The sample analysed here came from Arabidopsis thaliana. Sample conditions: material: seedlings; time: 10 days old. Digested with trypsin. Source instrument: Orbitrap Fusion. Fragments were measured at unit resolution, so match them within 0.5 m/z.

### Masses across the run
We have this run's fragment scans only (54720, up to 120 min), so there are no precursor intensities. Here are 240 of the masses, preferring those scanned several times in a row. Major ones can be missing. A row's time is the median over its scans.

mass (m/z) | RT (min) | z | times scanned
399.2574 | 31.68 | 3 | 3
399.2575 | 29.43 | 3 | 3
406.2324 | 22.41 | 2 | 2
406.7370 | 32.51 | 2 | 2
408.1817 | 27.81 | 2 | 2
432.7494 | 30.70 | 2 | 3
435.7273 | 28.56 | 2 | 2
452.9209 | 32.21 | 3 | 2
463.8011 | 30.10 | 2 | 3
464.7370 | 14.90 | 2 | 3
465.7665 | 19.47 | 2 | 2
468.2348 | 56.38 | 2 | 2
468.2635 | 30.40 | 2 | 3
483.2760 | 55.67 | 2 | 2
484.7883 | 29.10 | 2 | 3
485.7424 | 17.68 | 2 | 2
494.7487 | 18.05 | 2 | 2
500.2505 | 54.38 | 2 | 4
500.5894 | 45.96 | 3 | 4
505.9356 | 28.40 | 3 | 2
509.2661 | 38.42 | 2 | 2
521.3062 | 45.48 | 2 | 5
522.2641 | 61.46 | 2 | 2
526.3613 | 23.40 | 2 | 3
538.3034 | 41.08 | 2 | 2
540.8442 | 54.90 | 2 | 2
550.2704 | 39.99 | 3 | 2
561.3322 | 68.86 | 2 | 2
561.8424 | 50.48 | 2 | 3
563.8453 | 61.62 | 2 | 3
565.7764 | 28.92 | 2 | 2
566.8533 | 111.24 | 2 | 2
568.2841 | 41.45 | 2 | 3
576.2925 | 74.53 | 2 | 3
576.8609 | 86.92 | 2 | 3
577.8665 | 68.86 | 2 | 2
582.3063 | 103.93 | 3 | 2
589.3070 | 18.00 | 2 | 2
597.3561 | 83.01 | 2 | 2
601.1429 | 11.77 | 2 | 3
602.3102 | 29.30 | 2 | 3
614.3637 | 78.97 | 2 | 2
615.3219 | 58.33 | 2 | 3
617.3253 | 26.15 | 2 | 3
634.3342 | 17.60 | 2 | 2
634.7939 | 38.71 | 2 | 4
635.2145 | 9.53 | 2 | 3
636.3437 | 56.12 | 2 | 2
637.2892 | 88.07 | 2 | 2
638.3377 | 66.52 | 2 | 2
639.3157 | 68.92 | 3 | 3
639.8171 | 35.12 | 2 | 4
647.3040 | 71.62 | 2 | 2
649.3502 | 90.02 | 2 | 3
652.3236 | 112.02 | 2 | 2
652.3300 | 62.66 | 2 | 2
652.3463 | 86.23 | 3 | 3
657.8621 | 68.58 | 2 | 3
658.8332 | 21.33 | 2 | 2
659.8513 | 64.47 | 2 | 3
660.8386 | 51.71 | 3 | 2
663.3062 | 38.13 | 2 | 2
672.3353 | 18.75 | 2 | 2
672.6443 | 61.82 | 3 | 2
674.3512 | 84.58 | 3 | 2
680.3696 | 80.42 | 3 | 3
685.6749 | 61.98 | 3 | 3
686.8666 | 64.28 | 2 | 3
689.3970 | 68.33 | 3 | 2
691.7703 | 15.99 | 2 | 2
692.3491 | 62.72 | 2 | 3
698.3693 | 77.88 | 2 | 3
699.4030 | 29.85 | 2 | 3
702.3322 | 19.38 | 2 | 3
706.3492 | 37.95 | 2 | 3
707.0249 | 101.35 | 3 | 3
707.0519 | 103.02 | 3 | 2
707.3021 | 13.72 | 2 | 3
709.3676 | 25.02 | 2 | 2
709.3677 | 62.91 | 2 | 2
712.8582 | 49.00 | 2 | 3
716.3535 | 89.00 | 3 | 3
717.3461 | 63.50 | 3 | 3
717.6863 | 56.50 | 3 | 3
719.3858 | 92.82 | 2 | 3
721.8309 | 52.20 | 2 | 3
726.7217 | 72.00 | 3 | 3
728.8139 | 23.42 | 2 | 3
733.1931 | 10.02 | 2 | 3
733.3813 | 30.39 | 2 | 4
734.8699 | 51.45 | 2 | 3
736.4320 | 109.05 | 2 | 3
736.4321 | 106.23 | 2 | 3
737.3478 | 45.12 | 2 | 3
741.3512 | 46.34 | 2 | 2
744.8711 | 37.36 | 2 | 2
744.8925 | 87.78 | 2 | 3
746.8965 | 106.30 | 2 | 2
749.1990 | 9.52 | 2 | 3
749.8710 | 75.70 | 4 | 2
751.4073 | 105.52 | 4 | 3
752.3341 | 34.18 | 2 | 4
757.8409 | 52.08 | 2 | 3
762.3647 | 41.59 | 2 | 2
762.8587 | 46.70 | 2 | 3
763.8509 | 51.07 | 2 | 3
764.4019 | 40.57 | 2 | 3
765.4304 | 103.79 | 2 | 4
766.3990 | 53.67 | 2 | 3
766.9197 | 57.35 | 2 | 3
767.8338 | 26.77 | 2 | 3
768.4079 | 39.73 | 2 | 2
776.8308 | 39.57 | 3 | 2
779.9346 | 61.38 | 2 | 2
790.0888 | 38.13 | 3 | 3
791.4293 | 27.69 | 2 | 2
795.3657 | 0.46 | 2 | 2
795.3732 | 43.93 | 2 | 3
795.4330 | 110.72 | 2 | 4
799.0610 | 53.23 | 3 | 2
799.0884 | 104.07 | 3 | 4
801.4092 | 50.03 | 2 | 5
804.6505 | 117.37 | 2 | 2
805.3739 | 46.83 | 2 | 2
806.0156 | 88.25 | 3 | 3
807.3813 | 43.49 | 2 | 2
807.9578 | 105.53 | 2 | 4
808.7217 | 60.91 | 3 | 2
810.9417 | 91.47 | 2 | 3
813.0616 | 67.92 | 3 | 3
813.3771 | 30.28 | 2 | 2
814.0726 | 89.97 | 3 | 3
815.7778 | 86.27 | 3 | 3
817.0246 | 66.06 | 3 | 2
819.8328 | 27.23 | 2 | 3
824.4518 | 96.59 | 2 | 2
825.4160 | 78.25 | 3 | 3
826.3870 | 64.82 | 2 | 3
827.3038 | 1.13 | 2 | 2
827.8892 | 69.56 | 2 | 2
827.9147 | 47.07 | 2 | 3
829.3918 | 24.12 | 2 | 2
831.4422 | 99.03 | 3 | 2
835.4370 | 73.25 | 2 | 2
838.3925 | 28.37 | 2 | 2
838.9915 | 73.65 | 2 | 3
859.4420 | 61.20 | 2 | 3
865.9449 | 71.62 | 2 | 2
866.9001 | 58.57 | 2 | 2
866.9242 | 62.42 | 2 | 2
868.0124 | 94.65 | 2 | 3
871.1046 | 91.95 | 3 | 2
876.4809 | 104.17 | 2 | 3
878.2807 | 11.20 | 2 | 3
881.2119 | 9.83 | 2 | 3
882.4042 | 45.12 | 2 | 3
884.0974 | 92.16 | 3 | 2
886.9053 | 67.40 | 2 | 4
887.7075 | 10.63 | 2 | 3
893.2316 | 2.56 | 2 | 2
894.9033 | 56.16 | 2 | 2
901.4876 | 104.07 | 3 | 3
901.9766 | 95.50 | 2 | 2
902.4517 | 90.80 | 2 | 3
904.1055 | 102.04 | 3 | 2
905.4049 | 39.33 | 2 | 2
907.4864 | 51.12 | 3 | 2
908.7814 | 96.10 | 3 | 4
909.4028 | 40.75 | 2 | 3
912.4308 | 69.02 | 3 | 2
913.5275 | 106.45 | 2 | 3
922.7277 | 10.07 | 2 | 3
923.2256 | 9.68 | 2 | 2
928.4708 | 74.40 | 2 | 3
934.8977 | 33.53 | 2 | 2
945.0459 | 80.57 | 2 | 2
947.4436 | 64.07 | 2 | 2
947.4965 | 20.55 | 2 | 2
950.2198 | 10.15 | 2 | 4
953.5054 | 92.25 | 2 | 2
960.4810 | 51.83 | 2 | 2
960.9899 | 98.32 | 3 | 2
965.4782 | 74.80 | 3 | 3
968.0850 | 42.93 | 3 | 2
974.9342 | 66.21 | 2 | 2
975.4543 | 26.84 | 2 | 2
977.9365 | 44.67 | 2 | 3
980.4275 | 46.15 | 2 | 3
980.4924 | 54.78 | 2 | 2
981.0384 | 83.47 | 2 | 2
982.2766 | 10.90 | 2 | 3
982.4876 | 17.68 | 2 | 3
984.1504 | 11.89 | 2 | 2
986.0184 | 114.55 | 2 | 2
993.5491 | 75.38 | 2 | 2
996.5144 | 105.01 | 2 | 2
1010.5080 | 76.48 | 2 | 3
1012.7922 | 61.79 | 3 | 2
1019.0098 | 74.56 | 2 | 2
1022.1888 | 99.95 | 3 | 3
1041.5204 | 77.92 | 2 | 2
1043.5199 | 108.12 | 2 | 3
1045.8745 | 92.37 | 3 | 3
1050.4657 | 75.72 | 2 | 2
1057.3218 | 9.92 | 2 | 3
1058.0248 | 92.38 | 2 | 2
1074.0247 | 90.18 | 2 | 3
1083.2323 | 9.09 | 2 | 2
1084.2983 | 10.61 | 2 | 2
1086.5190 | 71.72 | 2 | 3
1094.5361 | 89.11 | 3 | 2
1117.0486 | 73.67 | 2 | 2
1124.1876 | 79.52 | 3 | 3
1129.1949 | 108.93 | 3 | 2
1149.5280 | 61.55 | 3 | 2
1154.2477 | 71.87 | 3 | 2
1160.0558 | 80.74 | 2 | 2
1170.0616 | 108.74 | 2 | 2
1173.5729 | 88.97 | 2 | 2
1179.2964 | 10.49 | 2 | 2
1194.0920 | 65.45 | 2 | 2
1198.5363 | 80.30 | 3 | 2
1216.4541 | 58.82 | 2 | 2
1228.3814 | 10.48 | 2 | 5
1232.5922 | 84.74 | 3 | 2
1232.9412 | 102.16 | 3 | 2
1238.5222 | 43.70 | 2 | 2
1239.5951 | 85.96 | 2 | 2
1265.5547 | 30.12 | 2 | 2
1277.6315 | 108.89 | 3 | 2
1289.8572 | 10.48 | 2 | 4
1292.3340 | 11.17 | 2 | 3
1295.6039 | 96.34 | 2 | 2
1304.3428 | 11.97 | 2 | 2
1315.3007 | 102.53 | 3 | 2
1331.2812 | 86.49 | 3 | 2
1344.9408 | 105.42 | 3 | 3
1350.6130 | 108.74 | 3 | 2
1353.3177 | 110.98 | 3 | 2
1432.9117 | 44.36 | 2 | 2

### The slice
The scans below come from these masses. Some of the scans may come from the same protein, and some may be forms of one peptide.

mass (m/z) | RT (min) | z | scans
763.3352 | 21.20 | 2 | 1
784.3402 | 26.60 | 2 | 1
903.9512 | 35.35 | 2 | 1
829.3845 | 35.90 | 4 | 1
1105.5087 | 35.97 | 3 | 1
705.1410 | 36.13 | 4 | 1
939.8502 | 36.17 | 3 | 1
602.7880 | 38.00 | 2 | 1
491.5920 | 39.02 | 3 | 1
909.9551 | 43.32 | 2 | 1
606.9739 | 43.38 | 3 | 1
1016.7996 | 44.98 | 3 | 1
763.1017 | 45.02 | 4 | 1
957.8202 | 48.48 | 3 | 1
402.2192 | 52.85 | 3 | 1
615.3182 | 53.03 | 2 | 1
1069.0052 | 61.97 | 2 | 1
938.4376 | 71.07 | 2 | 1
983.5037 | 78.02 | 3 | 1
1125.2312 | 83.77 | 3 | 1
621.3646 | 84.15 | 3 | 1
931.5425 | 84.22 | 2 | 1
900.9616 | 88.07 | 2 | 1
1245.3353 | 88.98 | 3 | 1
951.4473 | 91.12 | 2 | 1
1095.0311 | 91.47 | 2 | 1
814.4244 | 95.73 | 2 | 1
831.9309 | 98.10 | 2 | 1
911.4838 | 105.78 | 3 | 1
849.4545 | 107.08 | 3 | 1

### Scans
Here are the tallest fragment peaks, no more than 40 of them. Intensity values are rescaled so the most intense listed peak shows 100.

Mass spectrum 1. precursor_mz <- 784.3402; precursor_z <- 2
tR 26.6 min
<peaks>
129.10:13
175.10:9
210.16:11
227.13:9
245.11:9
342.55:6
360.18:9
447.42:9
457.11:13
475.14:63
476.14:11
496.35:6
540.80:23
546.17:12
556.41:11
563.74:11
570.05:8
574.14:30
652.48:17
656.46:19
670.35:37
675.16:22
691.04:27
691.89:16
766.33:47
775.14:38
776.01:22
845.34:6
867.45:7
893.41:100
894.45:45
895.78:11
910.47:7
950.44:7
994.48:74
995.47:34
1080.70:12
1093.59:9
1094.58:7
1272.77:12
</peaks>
Fragment assignments: 175.10 y1 +R | 893.41 y9 | 447.42 y9++ | 994.48 y10 +T | 1093.59 y11 +V | 245.11 b2 +(ac)-DS | 360.18 b3 +D | 475.14 b4 +D | 574.14 b5 +V | 675.16 b6 +T | 227.13 b2-H2O | 457.11 b4-H2O | 546.17 a5 | 775.14 prec-H2O++ | 476.14 b4 M+1 | 894.45 y9 M+1 | 995.47 y10 M+1 | 1094.58 y11 M+1
Proposed peptide: (ac)-DSDDVTPSSSSSSVR
Confidence: speculative, 30%
Alternative assignments: something unlisted - fair, 70%
Protein: Coproporphyrinogen-III oxidase 1, chloroplastic (CPX1, Q9LR75), if the peptide is right

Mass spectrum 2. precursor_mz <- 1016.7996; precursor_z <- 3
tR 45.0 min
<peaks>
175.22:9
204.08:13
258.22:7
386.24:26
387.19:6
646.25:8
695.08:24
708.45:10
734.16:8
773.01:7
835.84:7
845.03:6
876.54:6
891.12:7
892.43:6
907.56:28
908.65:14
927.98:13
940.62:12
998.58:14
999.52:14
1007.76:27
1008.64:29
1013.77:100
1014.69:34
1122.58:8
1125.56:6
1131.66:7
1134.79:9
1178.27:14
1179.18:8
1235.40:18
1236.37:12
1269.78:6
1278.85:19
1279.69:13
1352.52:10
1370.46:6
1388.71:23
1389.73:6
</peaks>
Fragment assignments: 1013.77 y18++ | 1235.40 y22++ | 1278.85 y23++ +S | 258.22 b3 +GEA | 1269.78 y23-H2O++ | 876.54 b9-H2O | 1352.52 y24++ or b25++
Proposed peptide: GEASFSDSIQPGNTC(cam)ETEHQGHFSVVVK with an M+1 precursor
Confidence: tentative, 50%
Alternative assignments: GEASFSDSIQPGN(deam)TC(cam)ETEHQGHFSVVVK - speculative, 5%; something unlisted - tentative, 45%
The extra dalton could be deamidation or an isotope peak.
Protein: hypothetical protein (AXX17_At3g08170, A0A384L8P4), if the peptide is right

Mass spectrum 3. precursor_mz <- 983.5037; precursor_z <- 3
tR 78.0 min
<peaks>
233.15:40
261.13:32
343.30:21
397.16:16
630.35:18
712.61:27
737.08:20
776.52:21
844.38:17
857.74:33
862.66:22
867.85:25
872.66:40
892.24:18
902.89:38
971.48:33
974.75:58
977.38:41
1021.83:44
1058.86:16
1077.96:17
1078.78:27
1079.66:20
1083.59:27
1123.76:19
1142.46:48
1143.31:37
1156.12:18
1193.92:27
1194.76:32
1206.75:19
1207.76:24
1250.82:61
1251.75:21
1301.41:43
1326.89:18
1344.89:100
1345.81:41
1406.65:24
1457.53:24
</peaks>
Fragment assignments: 630.35 y6 | 737.08 y14++ | 844.38 y16++ +TI | 1021.83 y20++ | 1077.96 y21++ +I | 1142.46 y22++ +E | 1250.82 y24++ +SE | 1301.41 y25++ +T | 867.85 y25+++ | 1344.89 y26++ +S | 261.13 b2 +M(ox)I | 233.15 a2 | 872.66 y17++ or y8
Proposed peptide: M(ox)ISTSEEIAQVGTISANGDREIGELIAK
Confidence: good, 90%
Protein: Chaperonin CPN60-like 1, mitochondrial (At2g33210, Q8L7B5)

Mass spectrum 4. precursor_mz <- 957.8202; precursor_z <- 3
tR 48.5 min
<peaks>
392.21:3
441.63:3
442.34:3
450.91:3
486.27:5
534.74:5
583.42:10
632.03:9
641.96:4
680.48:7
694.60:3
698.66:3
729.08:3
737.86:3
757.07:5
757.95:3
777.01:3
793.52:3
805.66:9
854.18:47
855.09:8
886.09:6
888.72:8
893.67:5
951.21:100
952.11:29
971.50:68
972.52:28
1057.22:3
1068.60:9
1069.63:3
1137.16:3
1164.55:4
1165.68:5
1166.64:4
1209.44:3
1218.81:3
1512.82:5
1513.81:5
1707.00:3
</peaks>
Fragment assignments: 1512.82 y15 | 757.07 y15++ | 805.66 y16++ +P | 1707.00 y17 +P | 854.18 y17++ | 951.21 y19++ +PP | 442.34 b4 | 450.91 b10++ | 971.50 b11 +A | 486.27 b11++ | 1068.60 b12 +P | 534.74 b12++ | 1165.68 b13 +P | 583.42 b13++ | 632.03 b14++ +P | 680.48 b15++ +P | 729.08 b16++ +P | 893.67 y18-H2O++ | 972.52 b11 M+1 | 1069.63 b12 M+1 | 1166.64 b13 M+1 | 1513.81 y15 M+1
Proposed peptide: RVDAGGASSVAPPPPPPTNVESGGEEVAVK
Confidence: good, 90%
Protein: T1N15.25 (Q9LP61)

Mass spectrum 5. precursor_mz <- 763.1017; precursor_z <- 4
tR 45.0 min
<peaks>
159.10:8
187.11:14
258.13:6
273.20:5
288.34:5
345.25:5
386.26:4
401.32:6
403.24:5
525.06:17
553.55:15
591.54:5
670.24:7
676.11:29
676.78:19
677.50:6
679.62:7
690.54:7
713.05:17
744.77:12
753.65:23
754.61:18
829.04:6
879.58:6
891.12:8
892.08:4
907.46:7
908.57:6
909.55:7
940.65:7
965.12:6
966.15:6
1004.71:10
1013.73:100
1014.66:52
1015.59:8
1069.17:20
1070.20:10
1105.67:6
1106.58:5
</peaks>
Fragment assignments: 829.04 y14++ | 879.58 y15++ +T | 965.12 y17++ +GN | 1013.73 y18++ +P | 187.11 b2 +GE | 258.13 b3 +A | 891.12 b17++ | 1004.71 y18-H2O++ | 159.10 a2 | 676.11 y18+++ or b7-H2O | 713.05 y19-H2O+++ or y19-NH3+++
Proposed peptide: GEASFSDSIQPGNTC(cam)ETEHQGHFSVVVK with an M+2 precursor
Confidence: good, 90%
Protein: hypothetical protein (AXX17_At3g08170, A0A384L8P4)

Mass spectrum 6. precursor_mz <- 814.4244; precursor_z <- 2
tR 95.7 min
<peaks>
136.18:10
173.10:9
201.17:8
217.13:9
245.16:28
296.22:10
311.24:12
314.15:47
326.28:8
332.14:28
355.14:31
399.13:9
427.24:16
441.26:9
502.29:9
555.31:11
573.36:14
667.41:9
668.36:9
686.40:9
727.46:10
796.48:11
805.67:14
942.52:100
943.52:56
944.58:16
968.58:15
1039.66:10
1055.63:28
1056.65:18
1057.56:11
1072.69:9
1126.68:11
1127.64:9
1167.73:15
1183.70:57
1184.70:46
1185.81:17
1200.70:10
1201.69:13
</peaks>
Fragment assignments: 942.52 y8 | 1055.63 y9 +L | 1126.68 y10 +A | 1183.70 y11 +G | 245.16 b2 +DE | 332.14 b3 +S | 573.36 b6 +IGA | 686.40 b7 +L | 314.15 b3-H2O | 427.24 b4-H2O | 555.31 b6-H2O | 668.36 b7-H2O | 217.13 a2 | 502.29 b5 or y4 | 805.67 prec-H2O++ | 943.52 y8 M+1 | 1056.65 y9 M+1 | 1127.64 y10 M+1 | 1184.70 y11 M+1
Proposed peptide: DESIGALPIDDLIEK
Confidence: firm, 99%
Protein: ATPase 11, plasma membrane-type (AHA11, Q9LV11)

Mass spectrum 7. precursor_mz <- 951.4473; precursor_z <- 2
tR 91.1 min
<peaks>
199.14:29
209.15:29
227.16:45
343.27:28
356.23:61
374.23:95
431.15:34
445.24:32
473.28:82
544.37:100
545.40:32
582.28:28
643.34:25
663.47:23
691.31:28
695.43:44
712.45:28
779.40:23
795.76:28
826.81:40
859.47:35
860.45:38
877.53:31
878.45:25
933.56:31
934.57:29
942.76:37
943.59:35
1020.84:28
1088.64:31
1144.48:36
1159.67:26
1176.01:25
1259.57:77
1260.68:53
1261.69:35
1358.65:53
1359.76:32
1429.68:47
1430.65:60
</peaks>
Fragment assignments: 1144.48 y9 | 1259.57 y10 +D | 1358.65 y11 +V | 1429.68 y12 +A | 227.16 b2 +(+26)-LS | 374.23 b3 +F | 473.28 b4 +V | 544.37 b5 +A | 643.34 b6 +V | 209.15 b2-H2O | 356.23 b3-H2O | 199.14 a2 | 942.76 prec-H2O++ | 545.40 b5 M+1 | 1260.68 y10 M+1 | 1359.76 y11 M+1
Proposed peptide: (+26)-LSFVAVDYEQEMETSK
Confidence: tentative, 40%
Alternative assignments: something unlisted - tentative, 60%
Protein: Actin-2 (ACT2, Q96292) (or a close relative), if the peptide is right

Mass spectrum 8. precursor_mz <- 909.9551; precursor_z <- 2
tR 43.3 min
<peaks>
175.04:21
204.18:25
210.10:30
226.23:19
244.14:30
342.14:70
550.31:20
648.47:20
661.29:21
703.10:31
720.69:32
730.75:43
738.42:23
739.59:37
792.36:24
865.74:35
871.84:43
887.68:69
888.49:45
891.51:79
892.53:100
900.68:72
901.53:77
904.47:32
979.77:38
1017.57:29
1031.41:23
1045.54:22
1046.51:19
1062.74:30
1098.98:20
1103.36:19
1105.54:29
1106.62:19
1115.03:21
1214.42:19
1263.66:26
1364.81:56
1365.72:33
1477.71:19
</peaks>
Fragment assignments: 175.04 y1 +R | 1263.66 y10 | 1364.81 y11 +T | 1477.71 y12 +I | 739.59 y12++ | 342.14 b3 +GFH | 703.10 y5 or b6 | 1017.57 y8 or b9 | 900.68 prec-H2O++ | 1365.72 y11 M+1
Proposed peptide: GFHITFVNTVYNHNR
Confidence: good, 90%
Protein: UDP-glycosyltransferase 85A2 (UGT85A2, Q9ZWJ3)

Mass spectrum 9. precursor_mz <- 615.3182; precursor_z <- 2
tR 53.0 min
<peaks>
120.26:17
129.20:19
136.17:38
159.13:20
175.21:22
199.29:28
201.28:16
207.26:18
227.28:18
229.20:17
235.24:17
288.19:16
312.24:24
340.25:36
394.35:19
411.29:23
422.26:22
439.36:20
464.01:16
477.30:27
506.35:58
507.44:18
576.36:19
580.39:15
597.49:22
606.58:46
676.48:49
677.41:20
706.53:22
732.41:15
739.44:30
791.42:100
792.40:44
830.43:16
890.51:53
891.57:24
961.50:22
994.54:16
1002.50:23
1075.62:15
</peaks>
Fragment assignments: 175.21 y1 +R | 506.35 y4 +PSF | 676.48 y6 +GL | 791.42 y7 +D | 890.51 y8 +V | 961.50 y9 +A | 1075.62 y10 +N | 340.25 b4 | 439.36 b5 +V | 422.26 b5-NH3 | 312.24 a4 | 411.29 a5 | 606.58 prec-H2O++ | 120.26 Imm-F | 507.44 y4 M+1 | 677.41 y6 M+1 | 792.40 y7 M+1 | 891.57 y8 M+1
Proposed peptide: GPNAVDGLPSFR
Confidence: firm, 99%
Protein: UDP-glycosyltransferase 85A2 (UGT85A2, Q9ZWJ3)

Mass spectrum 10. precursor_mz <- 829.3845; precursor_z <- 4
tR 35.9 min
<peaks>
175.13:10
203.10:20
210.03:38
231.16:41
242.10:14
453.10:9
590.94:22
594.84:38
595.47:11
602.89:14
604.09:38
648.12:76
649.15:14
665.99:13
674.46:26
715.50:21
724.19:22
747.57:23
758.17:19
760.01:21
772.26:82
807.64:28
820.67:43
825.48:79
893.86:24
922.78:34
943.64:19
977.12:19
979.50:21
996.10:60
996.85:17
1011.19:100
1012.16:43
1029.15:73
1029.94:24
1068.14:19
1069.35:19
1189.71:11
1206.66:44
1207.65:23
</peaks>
Fragment assignments: 175.13 y1 +R | 665.99 y12++ | 715.50 y13++ +V | 1011.19 y18++ | 674.46 y18+++ | 1068.14 y19++ +N | 758.17 y20+++ +H | 922.78 y25+++ | 977.12 y26+++ +Y | 996.10 y27+++ +G | 1029.15 y28+++ +V | 231.16 b2 +TE | 648.12 b12++ | 943.64 b17++ | 203.10 a2 | 590.94 b11++ or b16+++
Proposed peptide: TEVGYSHGIVHNPSYEDVC(cam)TGTTGHNEVVR
Confidence: good, 90%
Protein: Peptide methionine sulfoxide reductase A4, chloroplastic (MSR4, P54150)

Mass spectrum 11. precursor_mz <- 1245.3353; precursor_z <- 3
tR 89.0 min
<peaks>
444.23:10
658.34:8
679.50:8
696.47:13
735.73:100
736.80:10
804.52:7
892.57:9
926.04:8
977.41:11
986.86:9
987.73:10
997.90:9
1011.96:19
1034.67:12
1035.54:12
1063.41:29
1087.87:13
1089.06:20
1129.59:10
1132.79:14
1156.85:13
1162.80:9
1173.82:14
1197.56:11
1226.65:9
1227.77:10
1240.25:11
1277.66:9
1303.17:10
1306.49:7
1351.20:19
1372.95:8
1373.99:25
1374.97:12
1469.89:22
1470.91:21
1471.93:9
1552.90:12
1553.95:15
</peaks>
Fragment assignments: 696.47 y6 | 1034.67 y9 +PLQ | 1372.95 y12 +PQL | 1469.89 y13 +P | 735.73 y13++ | 1373.99 y24++ | 1173.82 y30+++ | 658.34 b5 | 987.73 b8 +SEL | 1011.96 b17++ | 1132.79 b19++ +IQ | 679.50 y6-NH3 | 1470.91 y13 M+1
Proposed peptide: LTWEQSELPVSRPEEIQIQPPQLPLQPQQPVK with an M+1 precursor
Confidence: tentative, 45%
Alternative assignments: LTWEQSELPVSRPEEIQIQ(deam)PPQLPLQPQQPVK - speculative, 10%; something unlisted - tentative, 45%
Protein: T1N15.25 (Q9LP61), if the peptide is right

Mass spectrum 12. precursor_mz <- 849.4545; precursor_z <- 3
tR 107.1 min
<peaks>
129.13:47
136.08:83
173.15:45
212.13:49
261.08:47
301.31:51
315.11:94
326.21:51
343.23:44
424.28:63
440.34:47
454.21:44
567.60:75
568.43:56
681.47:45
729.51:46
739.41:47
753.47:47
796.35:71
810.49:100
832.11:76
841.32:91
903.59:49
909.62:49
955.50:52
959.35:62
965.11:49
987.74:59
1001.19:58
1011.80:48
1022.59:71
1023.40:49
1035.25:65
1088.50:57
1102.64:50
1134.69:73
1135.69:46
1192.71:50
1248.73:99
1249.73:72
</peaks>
Fragment assignments: 424.28 y3 +YNK | 739.41 y6 +SEV | 810.49 y7 +A | 1134.69 y10 +PNI | 1248.73 y12 +GG | 681.47 y13++ +L | 1102.64 y20++ | 173.15 b2 +AT | 343.23 b4 +GI | 440.34 b5 +P | 796.35 b8 +LEN | 909.62 b9 +I | 1022.59 b10 +L | 212.13 b3-H2O | 136.08 Imm-Y | 1023.40 b10 M+1 | 1135.69 y10 M+1 | 1249.73 y12 M+1
Proposed peptide: ATGIPLENILYLGGPNIASEVYNK
Confidence: firm, 99%
Protein: Glycerol-3-phosphate dehydrogenase [NAD(+)] At3g07690, cytosolic (At3g07690, Q9S785)

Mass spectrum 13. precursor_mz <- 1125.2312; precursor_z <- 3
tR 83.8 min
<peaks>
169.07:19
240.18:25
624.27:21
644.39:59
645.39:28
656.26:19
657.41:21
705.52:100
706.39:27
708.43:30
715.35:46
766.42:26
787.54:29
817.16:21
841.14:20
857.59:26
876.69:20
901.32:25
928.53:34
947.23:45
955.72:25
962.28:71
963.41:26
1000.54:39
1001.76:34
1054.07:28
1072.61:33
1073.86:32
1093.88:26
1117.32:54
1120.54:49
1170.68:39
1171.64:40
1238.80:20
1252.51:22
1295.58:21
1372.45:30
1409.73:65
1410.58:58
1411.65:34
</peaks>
Fragment assignments: 644.39 y6 | 715.35 y7 +A | 857.59 y9 +AA | 928.53 y10 +A | 1170.68 y14 | 1409.73 y17 +PAA | 705.52 y17++ | 787.54 b7 | 1000.54 b9 +NV | 841.14 b19++ | 876.69 b20++ +A | 1295.58 y16-NH3 | 1093.88 b26-H2O++ | 645.39 y6 M+1 | 1410.58 y17 M+1
Proposed peptide: NVTDLIMNVGAGGGGGAPVAAAAPAAGGGAAAAAPAAEEK
Confidence: good, 90%
Protein: Pyruvate dehydrogenase E1 component subunit alpha (AT9943_LOCUS7, A0A7G2DRX4)

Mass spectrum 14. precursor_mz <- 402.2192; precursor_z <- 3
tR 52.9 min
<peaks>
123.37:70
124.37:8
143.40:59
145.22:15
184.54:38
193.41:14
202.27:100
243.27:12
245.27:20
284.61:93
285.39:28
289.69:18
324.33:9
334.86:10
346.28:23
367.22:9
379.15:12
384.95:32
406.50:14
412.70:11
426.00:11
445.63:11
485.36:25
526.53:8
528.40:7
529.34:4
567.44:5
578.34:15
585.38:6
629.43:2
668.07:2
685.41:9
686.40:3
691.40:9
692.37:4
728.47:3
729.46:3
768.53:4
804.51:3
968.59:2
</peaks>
Fragment assignments: 578.34 y5 | 289.69 y5++ | 691.40 y6 +I | 346.28 y6++ | 384.95 b4 | 367.22 b4-H2O | 193.41 y5+++ or b4++ | 692.37 y6 M+1
Proposed peptide: VPSTEIDKSTK
Confidence: fair, 75%
Alternative assignments: something unlisted - speculative, 25%
Protein: non-specific serine/threonine protein kinase (AXX17_At5g34580, A0A178UDQ7), if the peptide is right

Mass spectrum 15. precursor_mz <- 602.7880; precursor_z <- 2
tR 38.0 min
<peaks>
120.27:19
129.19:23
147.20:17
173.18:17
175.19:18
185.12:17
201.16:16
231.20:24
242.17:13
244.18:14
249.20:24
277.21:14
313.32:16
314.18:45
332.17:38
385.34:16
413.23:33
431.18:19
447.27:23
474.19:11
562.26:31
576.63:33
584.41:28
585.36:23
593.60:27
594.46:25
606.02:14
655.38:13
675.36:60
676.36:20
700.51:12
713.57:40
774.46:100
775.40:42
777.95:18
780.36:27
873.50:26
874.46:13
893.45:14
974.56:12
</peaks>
Fragment assignments: 147.20 y1 +K | 447.27 y5 | 562.26 y6 +D | 675.36 y7 +L | 774.46 y8 +V | 873.50 y9 +V | 974.56 y10 +T | 231.20 b2 +DD | 332.17 b3 +T | 431.18 b4 +V | 129.19 y1-H2O | 244.18 y2-H2O | 314.18 b3-H2O | 413.23 b4-H2O | 676.36 y7 M+1 | 775.40 y8 M+1 | 874.46 y9 M+1
Proposed peptide: DDTVVLDGAGDK
Confidence: firm, 99%
Protein: Chaperonin CPN60-like 1, mitochondrial (At2g33210, Q8L7B5)

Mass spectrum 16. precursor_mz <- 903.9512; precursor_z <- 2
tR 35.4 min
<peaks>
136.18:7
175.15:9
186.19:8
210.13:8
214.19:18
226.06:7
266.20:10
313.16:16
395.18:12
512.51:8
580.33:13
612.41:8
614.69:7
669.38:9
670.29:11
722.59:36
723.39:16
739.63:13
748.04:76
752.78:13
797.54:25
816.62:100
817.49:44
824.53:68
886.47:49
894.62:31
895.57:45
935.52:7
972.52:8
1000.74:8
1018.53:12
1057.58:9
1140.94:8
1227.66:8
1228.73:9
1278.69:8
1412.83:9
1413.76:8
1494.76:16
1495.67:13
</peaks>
Fragment assignments: 175.15 y1 +R | 512.51 y4 +SHI | 886.47 y7 +NFL | 1000.74 y8 +N | 1057.58 y9 +G | 1227.66 y11 +GL | 614.69 y11++ | 1412.83 y13 +GQ | 266.20 b3 +GAH | 395.18 b4 +E | 580.33 b6 +GQ | 669.38 y12-H2O++ | 1018.53 b11-NH3 | 1278.69 b13-NH3 | 894.62 prec-H2O++ | 1413.76 y13 M+1
Proposed peptide: GAHEGQGLGNNFLSHIR
Confidence: firm, 99%
Protein: Obg-like ATPase 1 (YchF1, Q9SA73)

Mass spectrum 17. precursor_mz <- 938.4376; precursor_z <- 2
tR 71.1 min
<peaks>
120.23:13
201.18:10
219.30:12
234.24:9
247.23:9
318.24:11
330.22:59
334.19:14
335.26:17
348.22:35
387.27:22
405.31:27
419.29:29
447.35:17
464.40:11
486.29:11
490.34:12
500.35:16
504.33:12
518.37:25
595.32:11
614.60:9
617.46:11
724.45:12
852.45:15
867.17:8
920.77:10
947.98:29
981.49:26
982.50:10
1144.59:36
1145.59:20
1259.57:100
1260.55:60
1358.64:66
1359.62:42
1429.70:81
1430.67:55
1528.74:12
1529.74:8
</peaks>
Fragment assignments: 234.24 y2 +SK | 335.26 y3 +T | 464.40 y4 +E | 595.32 y5 +M | 724.45 y6 +E | 852.45 y7 +Q | 981.49 y8 +E | 1144.59 y9 +Y | 1259.57 y10 +D | 1358.64 y11 +V | 1429.70 y12 +A | 1528.74 y13 +V | 201.18 b2 +LS | 348.22 b3 +F | 447.35 b4 +V | 518.37 b5 +A | 617.46 b6 +V | 318.24 y3-NH3 | 330.22 b3-H2O | 500.35 b5-H2O | 419.29 a4 | 490.34 a5 | 120.23 Imm-F | 982.50 y8 M+1 | 1145.59 y9 M+1 | 1260.55 y10 M+1 | 1359.62 y11 M+1 | 1430.67 y12 M+1 | 1529.74 y13 M+1
Proposed peptide: LSFVAVDYEQEMETSK
Confidence: firm, 99%
Protein: Actin-2 (ACT2, Q96292) (or a close relative)

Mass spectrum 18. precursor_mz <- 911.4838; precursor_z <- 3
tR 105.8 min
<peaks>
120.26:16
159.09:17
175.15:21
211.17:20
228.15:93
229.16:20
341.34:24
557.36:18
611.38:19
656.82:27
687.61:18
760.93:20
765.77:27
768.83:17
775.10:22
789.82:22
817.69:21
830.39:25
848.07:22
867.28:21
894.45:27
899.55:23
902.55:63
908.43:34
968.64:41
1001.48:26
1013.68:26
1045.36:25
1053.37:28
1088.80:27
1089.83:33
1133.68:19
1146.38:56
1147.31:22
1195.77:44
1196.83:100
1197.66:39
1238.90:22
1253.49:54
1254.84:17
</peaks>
Fragment assignments: 1001.48 y9 | 768.83 y14++ | 1053.37 y20++ | 1088.80 y21++ +A | 1146.38 y22++ +D | 1253.49 y24++ +IT | 228.15 b2 +IN | 341.34 b3 +I | 557.36 b5 +TD | 1195.77 b23++ | 211.17 b2-NH3 | 611.38 b6-NH3 | 1196.83 y23++ or b12
Proposed peptide: INITDAAVDLLGSLGYDPNYGARPVK
Confidence: good, 90%
Protein: Chaperone protein ClpB3, chloroplastic (CLPB3, Q9LF37)

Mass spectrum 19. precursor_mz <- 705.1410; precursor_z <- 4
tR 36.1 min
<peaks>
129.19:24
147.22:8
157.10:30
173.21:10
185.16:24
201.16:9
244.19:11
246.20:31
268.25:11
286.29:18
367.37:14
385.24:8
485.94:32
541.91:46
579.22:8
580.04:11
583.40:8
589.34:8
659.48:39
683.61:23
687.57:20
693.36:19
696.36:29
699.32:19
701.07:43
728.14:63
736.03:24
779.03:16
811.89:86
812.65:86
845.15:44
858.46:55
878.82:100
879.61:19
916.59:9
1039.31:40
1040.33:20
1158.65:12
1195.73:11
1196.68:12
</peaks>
Fragment assignments: 147.22 y1 +K | 246.20 y2 +V | 1158.65 y11 | 580.04 y11++ | 728.14 y14++ +PAK | 485.94 y14+++ | 541.91 y16+++ +PA | 1039.31 y20++ | 693.36 y20+++ | 736.03 y21+++ +K | 779.03 y22+++ +E | 845.15 y24+++ +VV | 916.59 y26+++ +LT | 185.16 b2 +AL | 286.29 b3 +T | 385.24 b4 +V | 1195.73 b11 | 858.46 b25+++ | 129.19 y1-H2O | 268.25 b3-H2O | 367.37 b4-H2O | 589.34 b11-H2O++ | 157.10 a2 | 811.89 y16++ or y23+++ | 878.82 y25+++ or b17++
Proposed peptide: ALTVVEKPVEEPAPAKPASASLDRDVK
Confidence: firm, 99%
Protein: Uncharacterized protein At3g61260 (At3g61260, Q9M2D8)

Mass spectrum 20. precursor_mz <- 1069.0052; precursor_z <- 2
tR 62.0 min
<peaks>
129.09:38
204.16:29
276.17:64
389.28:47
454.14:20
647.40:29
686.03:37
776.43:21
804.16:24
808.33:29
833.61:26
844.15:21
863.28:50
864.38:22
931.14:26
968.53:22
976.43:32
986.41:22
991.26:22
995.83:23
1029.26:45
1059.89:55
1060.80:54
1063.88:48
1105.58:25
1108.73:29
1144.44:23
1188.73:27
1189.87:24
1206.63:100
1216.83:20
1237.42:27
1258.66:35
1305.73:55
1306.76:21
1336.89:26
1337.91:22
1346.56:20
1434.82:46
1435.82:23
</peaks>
Fragment assignments: 647.40 y5 | 776.43 y6 +E | 863.28 y7 +S | 976.43 y8 +L | 1105.58 y9 +E | 1206.63 y10 +T | 1305.73 y11 +V | 1434.82 y12 +E | 995.83 y17++ | 276.17 b2 +FQ | 129.09 y1-H2O | 389.28 y3 or b3 | 1059.89 prec-H2O++ | 864.38 y7 M+1 | 1306.76 y11 M+1 | 1435.82 y12 M+1
Proposed peptide: FQLENAEVTELSEEENQK
Confidence: firm, 99%
Protein: Nuclear pore complex protein NUP107 (NUP107, Q8L748)

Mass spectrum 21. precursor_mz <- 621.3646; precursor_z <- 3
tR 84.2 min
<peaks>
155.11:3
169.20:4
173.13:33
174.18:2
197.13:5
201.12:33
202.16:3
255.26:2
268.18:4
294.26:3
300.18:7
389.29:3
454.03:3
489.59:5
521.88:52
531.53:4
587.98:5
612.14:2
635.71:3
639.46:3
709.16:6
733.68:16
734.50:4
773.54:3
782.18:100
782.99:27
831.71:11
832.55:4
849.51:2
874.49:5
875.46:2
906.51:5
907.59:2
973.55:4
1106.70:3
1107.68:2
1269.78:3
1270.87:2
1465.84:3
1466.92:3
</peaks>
Fragment assignments: 389.29 y3 +LEK | 639.46 y5 +HL | 849.51 y7 +PL | 906.51 y8 +G | 454.03 y8++ | 1106.70 y10 +SI | 1269.78 y11 +Y | 1465.84 y13 +PV | 733.68 y13++ | 782.18 y14++ +P | 521.88 y14+++ | 831.71 y15++ +V | 201.12 b2 +SI | 300.18 b3 +V | 173.13 a2 | 907.59 y8 M+1 | 1107.68 y10 M+1 | 1270.87 y11 M+1 | 1466.92 y13 M+1
Proposed peptide: SIVPPVYSIGPLHLLEK
Confidence: firm, 99%
Protein: UDP-glycosyltransferase 85A2 (UGT85A2, Q9ZWJ3)

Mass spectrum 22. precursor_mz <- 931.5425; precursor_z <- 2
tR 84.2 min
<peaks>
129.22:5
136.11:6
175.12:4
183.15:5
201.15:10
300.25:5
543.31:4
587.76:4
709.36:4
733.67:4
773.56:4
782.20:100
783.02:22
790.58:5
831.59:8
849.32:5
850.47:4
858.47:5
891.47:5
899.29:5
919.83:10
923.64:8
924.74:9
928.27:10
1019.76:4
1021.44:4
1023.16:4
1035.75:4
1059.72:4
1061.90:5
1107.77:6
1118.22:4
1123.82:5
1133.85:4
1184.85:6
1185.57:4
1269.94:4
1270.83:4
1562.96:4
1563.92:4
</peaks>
The same neutral mass as scan 21, in a different charge state and at about the same time. The peaks in common include scan 21's b2, b3, y13++ and y14++.
Fragment assignments: 1019.76 y9 | 733.67 y13++ | 1562.96 y14 +P | 782.20 y14++ | 201.15 b2 +SI | 300.25 b3 +V | 129.22 y1-H2O | 183.15 b2-H2O | 831.59 y15++ or y7-H2O | 136.11 Imm-Y | 1563.92 y14 M+1
Proposed peptide: SIVPPVYSIGPLHLLEK
Confidence: good, 90%
Protein: UDP-glycosyltransferase 85A2 (UGT85A2, Q9ZWJ3)

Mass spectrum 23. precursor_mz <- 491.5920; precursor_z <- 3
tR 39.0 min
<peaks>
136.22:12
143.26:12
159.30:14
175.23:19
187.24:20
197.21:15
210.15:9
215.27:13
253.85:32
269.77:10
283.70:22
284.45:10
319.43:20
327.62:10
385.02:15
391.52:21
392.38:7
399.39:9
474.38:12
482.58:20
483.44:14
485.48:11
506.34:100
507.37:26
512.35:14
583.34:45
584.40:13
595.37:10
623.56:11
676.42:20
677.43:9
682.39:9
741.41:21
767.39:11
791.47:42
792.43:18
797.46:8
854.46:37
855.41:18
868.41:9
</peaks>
Relative to scan 9, this peptide measures about 243.13 Da heavier. The peaks in common include that scan's y1, y4, y6 and y7. Shifted by that mass: scan 9's b4 to 583.34 (b6 here), b5 to 682.39 (b7 here).
Fragment assignments: 175.23 y1 +R | 506.34 y4 +PSF | 253.85 y4++ | 676.42 y6 +GL | 791.47 y7 +D | 512.35 b5 | 583.34 b6 +A | 682.39 b7 +V | 797.46 b8 +D | 399.39 b8++ | 854.46 b9 +G | 507.37 y4 M+1 | 584.40 b6 M+1 | 677.43 y6 M+1 | 792.43 y7 M+1 | 855.41 b9 M+1
Proposed peptide: SRGPNAVDGLPSFR
Confidence: firm, 99%
Protein: UDP-glycosyltransferase 85A2 (UGT85A2, Q9ZWJ3)

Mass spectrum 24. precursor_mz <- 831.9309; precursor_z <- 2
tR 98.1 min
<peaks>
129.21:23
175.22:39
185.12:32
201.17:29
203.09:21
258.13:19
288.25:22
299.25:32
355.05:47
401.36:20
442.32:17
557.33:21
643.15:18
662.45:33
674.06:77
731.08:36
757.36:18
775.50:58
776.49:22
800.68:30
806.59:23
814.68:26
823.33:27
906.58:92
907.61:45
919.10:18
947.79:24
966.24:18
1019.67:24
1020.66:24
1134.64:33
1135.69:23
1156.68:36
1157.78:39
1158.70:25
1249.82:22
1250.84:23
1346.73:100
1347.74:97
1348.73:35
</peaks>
Fragment assignments: 288.25 y2 +IR | 401.36 y3 +I | 662.45 y5 +NF | 775.50 y6 +L | 906.58 y7 +M | 1019.67 y8 +I | 1134.64 y9 +D | 1249.82 y10 +D | 1346.73 y11 +P | 674.06 y11++ | 731.08 y12++ +N | 203.09 b2 +TT | 757.36 b7 | 185.12 b2-H2O | 299.25 b3-H2O | 175.22 y1 or a2 | 776.49 y6 M+1 | 907.61 y7 M+1 | 1135.69 y9 M+1 | 1347.74 y11 M+1
Proposed peptide: TTNPDDIMLNFIIR
Confidence: firm, 99%
Protein: UDP-glycosyltransferase 85A2 (UGT85A2, Q9ZWJ3)

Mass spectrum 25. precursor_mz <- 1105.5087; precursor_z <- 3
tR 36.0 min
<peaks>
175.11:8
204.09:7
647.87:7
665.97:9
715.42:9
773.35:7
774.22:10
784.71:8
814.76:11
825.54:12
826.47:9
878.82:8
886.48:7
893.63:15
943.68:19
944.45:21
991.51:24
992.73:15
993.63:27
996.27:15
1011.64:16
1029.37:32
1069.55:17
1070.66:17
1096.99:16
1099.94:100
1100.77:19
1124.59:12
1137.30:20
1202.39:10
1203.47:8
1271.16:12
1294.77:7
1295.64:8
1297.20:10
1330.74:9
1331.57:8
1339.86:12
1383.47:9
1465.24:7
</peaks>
Same neutral mass as scan 10, at another charge and at about the same time. Shared peaks include scan 10's b12++, b17++, y1, y12++ and y13++.
Fragment assignments: 175.11 y1 +R | 1069.55 y10 | 1330.74 y12 +C(cam)T | 665.97 y12++ | 715.42 y13++ +V | 773.35 y14++ +D | 1271.16 y23++ | 1339.86 y24++ +H | 1383.47 y25++ +S | 774.22 b7 | 944.45 b9 +GI | 1294.77 b12 +VHN | 647.87 b12++ | 943.68 b17++ | 1202.39 b22++ | 893.63 y24+++ or y8-H2O | 1099.94 prec-H2O+++ | 1331.57 y12 M+1
Proposed peptide: TEVGYSHGIVHNPSYEDVC(cam)TGTTGHNEVVR
Confidence: good, 90%
Protein: Peptide methionine sulfoxide reductase A4, chloroplastic (MSR4, P54150)

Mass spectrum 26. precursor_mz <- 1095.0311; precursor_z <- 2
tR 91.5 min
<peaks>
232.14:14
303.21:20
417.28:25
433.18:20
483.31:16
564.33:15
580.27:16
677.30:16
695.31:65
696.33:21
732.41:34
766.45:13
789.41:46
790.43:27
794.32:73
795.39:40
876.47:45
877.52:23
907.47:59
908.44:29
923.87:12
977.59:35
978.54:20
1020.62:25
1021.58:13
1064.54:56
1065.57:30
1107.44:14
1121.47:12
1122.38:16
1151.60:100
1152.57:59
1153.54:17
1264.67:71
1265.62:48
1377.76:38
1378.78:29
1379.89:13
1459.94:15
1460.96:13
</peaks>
Fragment assignments: 303.21 y2 +QR | 564.33 y4 +FN | 1107.44 b10 | 417.28 y3 or b4-NH3
Proposed peptide: GGYRDVM(ox)KLADNFAAFNQR
Confidence: good, 90%
Protein: Pleckstrin homology (PH) domain-containing protein (DL4605C, F4JNE2)

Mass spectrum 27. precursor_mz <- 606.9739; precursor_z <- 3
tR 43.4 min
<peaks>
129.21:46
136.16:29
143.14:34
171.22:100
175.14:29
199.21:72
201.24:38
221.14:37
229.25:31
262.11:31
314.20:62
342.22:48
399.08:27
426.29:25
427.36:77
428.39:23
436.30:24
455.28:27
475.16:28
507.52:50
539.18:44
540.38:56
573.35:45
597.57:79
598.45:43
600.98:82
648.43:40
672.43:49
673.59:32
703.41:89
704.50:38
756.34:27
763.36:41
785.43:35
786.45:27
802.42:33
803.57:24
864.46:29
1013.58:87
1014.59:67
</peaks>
Fragment assignments: 175.14 y1 +R | 426.29 y3 +HN | 540.38 y4 +N | 802.42 y6 +VY | 539.18 y13+++ | 342.22 b3 +GFH | 455.28 b4 +I | 314.20 a3 | 703.41 y5 or b6 | 600.98 prec-H2O+++ | 136.16 Imm-Y
Proposed peptide: GFHITFVNTVYNHNR
Confidence: firm, 99%
Protein: UDP-glycosyltransferase 85A2 (UGT85A2, Q9ZWJ3)

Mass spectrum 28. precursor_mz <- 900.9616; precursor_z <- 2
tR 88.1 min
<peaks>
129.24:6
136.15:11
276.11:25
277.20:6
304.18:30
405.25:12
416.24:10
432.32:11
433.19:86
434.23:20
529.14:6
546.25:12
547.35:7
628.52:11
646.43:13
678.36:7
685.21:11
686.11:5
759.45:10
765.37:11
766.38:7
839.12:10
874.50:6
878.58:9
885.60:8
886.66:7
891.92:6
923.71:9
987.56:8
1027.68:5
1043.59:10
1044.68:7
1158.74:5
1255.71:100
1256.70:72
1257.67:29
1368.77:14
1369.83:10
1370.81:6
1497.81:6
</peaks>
Fragment assignments: 432.32 y4 | 646.43 y6 +TI | 759.45 y7 +I | 1043.59 y10 +GQV | 1158.74 y11 +D | 1255.71 y12 +P | 628.52 y12++ | 1368.77 y13 +L | 685.21 y13++ | 433.19 b3 +(+26)-NYE | 546.25 b4 +L | 416.24 b3-NH3 | 529.14 b4-NH3 | 276.11 a2 | 405.25 a3 | 304.18 y2 or b2 | 891.92 prec-H2O++ | 136.15 Imm-Y | 434.23 b3 M+1 | 1044.68 y10 M+1
Proposed peptide: (+26)-NYELPDGQVITIGAER
Confidence: fair, 80%
Alternative assignments: something unlisted - speculative, 20%
Protein: Actin-2 (ACT2, Q96292) (or a close relative), if the peptide is right

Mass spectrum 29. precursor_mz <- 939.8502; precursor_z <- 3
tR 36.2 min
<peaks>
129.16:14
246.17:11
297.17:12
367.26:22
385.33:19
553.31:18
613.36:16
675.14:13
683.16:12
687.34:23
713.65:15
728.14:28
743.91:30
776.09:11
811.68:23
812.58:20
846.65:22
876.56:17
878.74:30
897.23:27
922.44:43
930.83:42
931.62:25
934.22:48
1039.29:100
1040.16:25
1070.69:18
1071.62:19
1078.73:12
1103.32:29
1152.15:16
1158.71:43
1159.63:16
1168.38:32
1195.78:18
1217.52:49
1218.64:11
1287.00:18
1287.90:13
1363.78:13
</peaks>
Same neutral mass as scan 19, in a different charge state and at about the same time. Shared peaks include scan 19's b4, b11, y2, y11, y14++ and y20++.
Fragment assignments: 246.17 y2 +VK | 1158.71 y11 | 728.14 y14++ +PAK | 876.56 y17++ +EPA | 1039.29 y20++ +PVE | 1103.32 y21++ +K | 1217.52 y23++ +VE | 878.74 y25+++ +TV | 385.33 b4 | 613.36 b6 +VE | 1195.78 b11 | 1363.78 b13 +PA | 129.16 y1-H2O | 367.26 b4-H2O | 713.65 a7 | 1287.00 b25++ or y12 | 934.22 prec-H2O+++ | 1159.63 y11 M+1
Proposed peptide: ALTVVEKPVEEPAPAKPASASLDRDVK
Confidence: good, 90%
Protein: Uncharacterized protein At3g61260 (At3g61260, Q9M2D8)

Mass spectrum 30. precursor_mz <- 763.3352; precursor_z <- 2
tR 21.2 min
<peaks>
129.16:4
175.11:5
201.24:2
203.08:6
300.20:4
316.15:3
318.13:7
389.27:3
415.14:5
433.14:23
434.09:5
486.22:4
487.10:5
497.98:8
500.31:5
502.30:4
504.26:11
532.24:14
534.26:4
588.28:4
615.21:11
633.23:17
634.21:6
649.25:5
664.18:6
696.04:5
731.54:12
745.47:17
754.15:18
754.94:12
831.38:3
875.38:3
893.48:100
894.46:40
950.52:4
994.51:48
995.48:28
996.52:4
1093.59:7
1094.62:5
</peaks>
Fragment assignments: 893.48 y9 | 994.51 y10 +T | 497.98 y10++ | 1093.59 y11 +V | 203.08 b2 +DS | 318.13 b3 +D | 433.14 b4 +D | 532.24 b5 +V | 633.23 b6 +T | 875.38 y9-H2O | 300.20 b3-H2O | 415.14 b4-H2O | 615.21 b6-H2O | 504.26 a5 | 754.15 prec-H2O++ | 434.09 b4 M+1 | 634.21 b6 M+1 | 894.46 y9 M+1 | 995.48 y10 M+1 | 1094.62 y11 M+1
Proposed peptide: DSDDVTPSSSSSSVR
Confidence: good, 90%
Protein: Coproporphyrinogen-III oxidase 1, chloroplastic (CPX1, Q9LR75)

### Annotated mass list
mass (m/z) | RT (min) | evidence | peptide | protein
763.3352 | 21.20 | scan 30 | DSDDVTPSSSSSSVR | CPX1
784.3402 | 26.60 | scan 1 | (ac)-DSDDVTPSSSSSSVR (only a guess) | CPX1, if the peptide is right
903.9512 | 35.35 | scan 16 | GAHEGQGLGNNFLSHIR | YchF1
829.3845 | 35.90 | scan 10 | TEVGYSHGIVHNPSYEDVC(cam)TGTTGHNEVVR | MSR4
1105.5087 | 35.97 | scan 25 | TEVGYSHGIVHNPSYEDVC(cam)TGTTGHNEVVR | MSR4
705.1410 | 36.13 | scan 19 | ALTVVEKPVEEPAPAKPASASLDRDVK | At3g61260
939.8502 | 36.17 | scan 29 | ALTVVEKPVEEPAPAKPASASLDRDVK | At3g61260
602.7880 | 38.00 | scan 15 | DDTVVLDGAGDK | At2g33210
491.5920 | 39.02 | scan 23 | SRGPNAVDGLPSFR | UGT85A2
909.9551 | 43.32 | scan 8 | GFHITFVNTVYNHNR | UGT85A2
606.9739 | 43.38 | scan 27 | GFHITFVNTVYNHNR | UGT85A2
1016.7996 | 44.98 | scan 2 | GEASFSDSIQPGNTC(cam)ETEHQGHFSVVVK with an M+1 precursor (uncertain) | hypothetical protein (A0A384L8P4), if the peptide is right
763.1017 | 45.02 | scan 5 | GEASFSDSIQPGNTC(cam)ETEHQGHFSVVVK with an M+2 precursor | hypothetical protein (A0A384L8P4)
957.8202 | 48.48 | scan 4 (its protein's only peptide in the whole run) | RVDAGGASSVAPPPPPPTNVESGGEEVAVK | T1N15.25 (Q9LP61) (rests on one peptide)
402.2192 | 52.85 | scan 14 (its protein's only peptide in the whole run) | VPSTEIDKSTK (uncertain) | non-specific serine/threonine protein kinase (A0A178UDQ7), if the peptide is right (rests on one peptide)
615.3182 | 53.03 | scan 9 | GPNAVDGLPSFR | UGT85A2
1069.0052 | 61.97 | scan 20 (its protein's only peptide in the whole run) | FQLENAEVTELSEEENQK | NUP107 (rests on one peptide)
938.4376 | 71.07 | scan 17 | LSFVAVDYEQEMETSK | ACT2 (or a close relative)
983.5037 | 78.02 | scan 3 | M(ox)ISTSEEIAQVGTISANGDREIGELIAK | At2g33210
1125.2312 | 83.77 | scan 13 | NVTDLIMNVGAGGGGGAPVAAAAPAAGGGAAAAAPAAEEK | Pyruvate dehydrogenase E1 component subunit alpha (A0A7G2DRX4)
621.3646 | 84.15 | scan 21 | SIVPPVYSIGPLHLLEK | UGT85A2
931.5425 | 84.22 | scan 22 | SIVPPVYSIGPLHLLEK | UGT85A2
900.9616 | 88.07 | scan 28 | (+26)-NYELPDGQVITIGAER (uncertain) | ACT2 (or a close relative), if the peptide is right
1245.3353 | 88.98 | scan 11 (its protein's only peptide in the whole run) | LTWEQSELPVSRPEEIQIQPPQLPLQPQQPVK with an M+1 precursor (only a guess) | T1N15.25 (Q9LP61), if the peptide is right (rests on one peptide)
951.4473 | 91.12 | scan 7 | (+26)-LSFVAVDYEQEMETSK (only a guess) | ACT2 (or a close relative), if the peptide is right
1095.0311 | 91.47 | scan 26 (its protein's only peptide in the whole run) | GGYRDVM(ox)KLADNFAAFNQR | Pleckstrin homology (PH) domain-containing protein (F4JNE2) (rests on one peptide)
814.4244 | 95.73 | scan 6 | DESIGALPIDDLIEK | AHA11
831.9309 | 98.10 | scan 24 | TTNPDDIMLNFIIR | UGT85A2
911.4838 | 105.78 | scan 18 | INITDAAVDLLGSLGYDPNYGARPVK | CLPB3
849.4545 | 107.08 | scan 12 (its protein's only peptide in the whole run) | ATGIPLENILYLGGPNIASEVYNK | At3g07690 (rests on one peptide)

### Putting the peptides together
- Scans 3 and 15: 2 peptides of Chaperonin CPN60-like 1, mitochondrial (At2g33210, Q8L7B5). These scans cover residues 168-195 and 359-370 of its 585 residues.
- Scans 8, 9, 21, 22, 23, 24 and 27: 5 peptides of UDP-glycosyltransferase 85A2 (UGT85A2, Q9ZWJ3). These scans cover residues 36-50, 54-67, 203-216 and 245-261 of its 481 residues.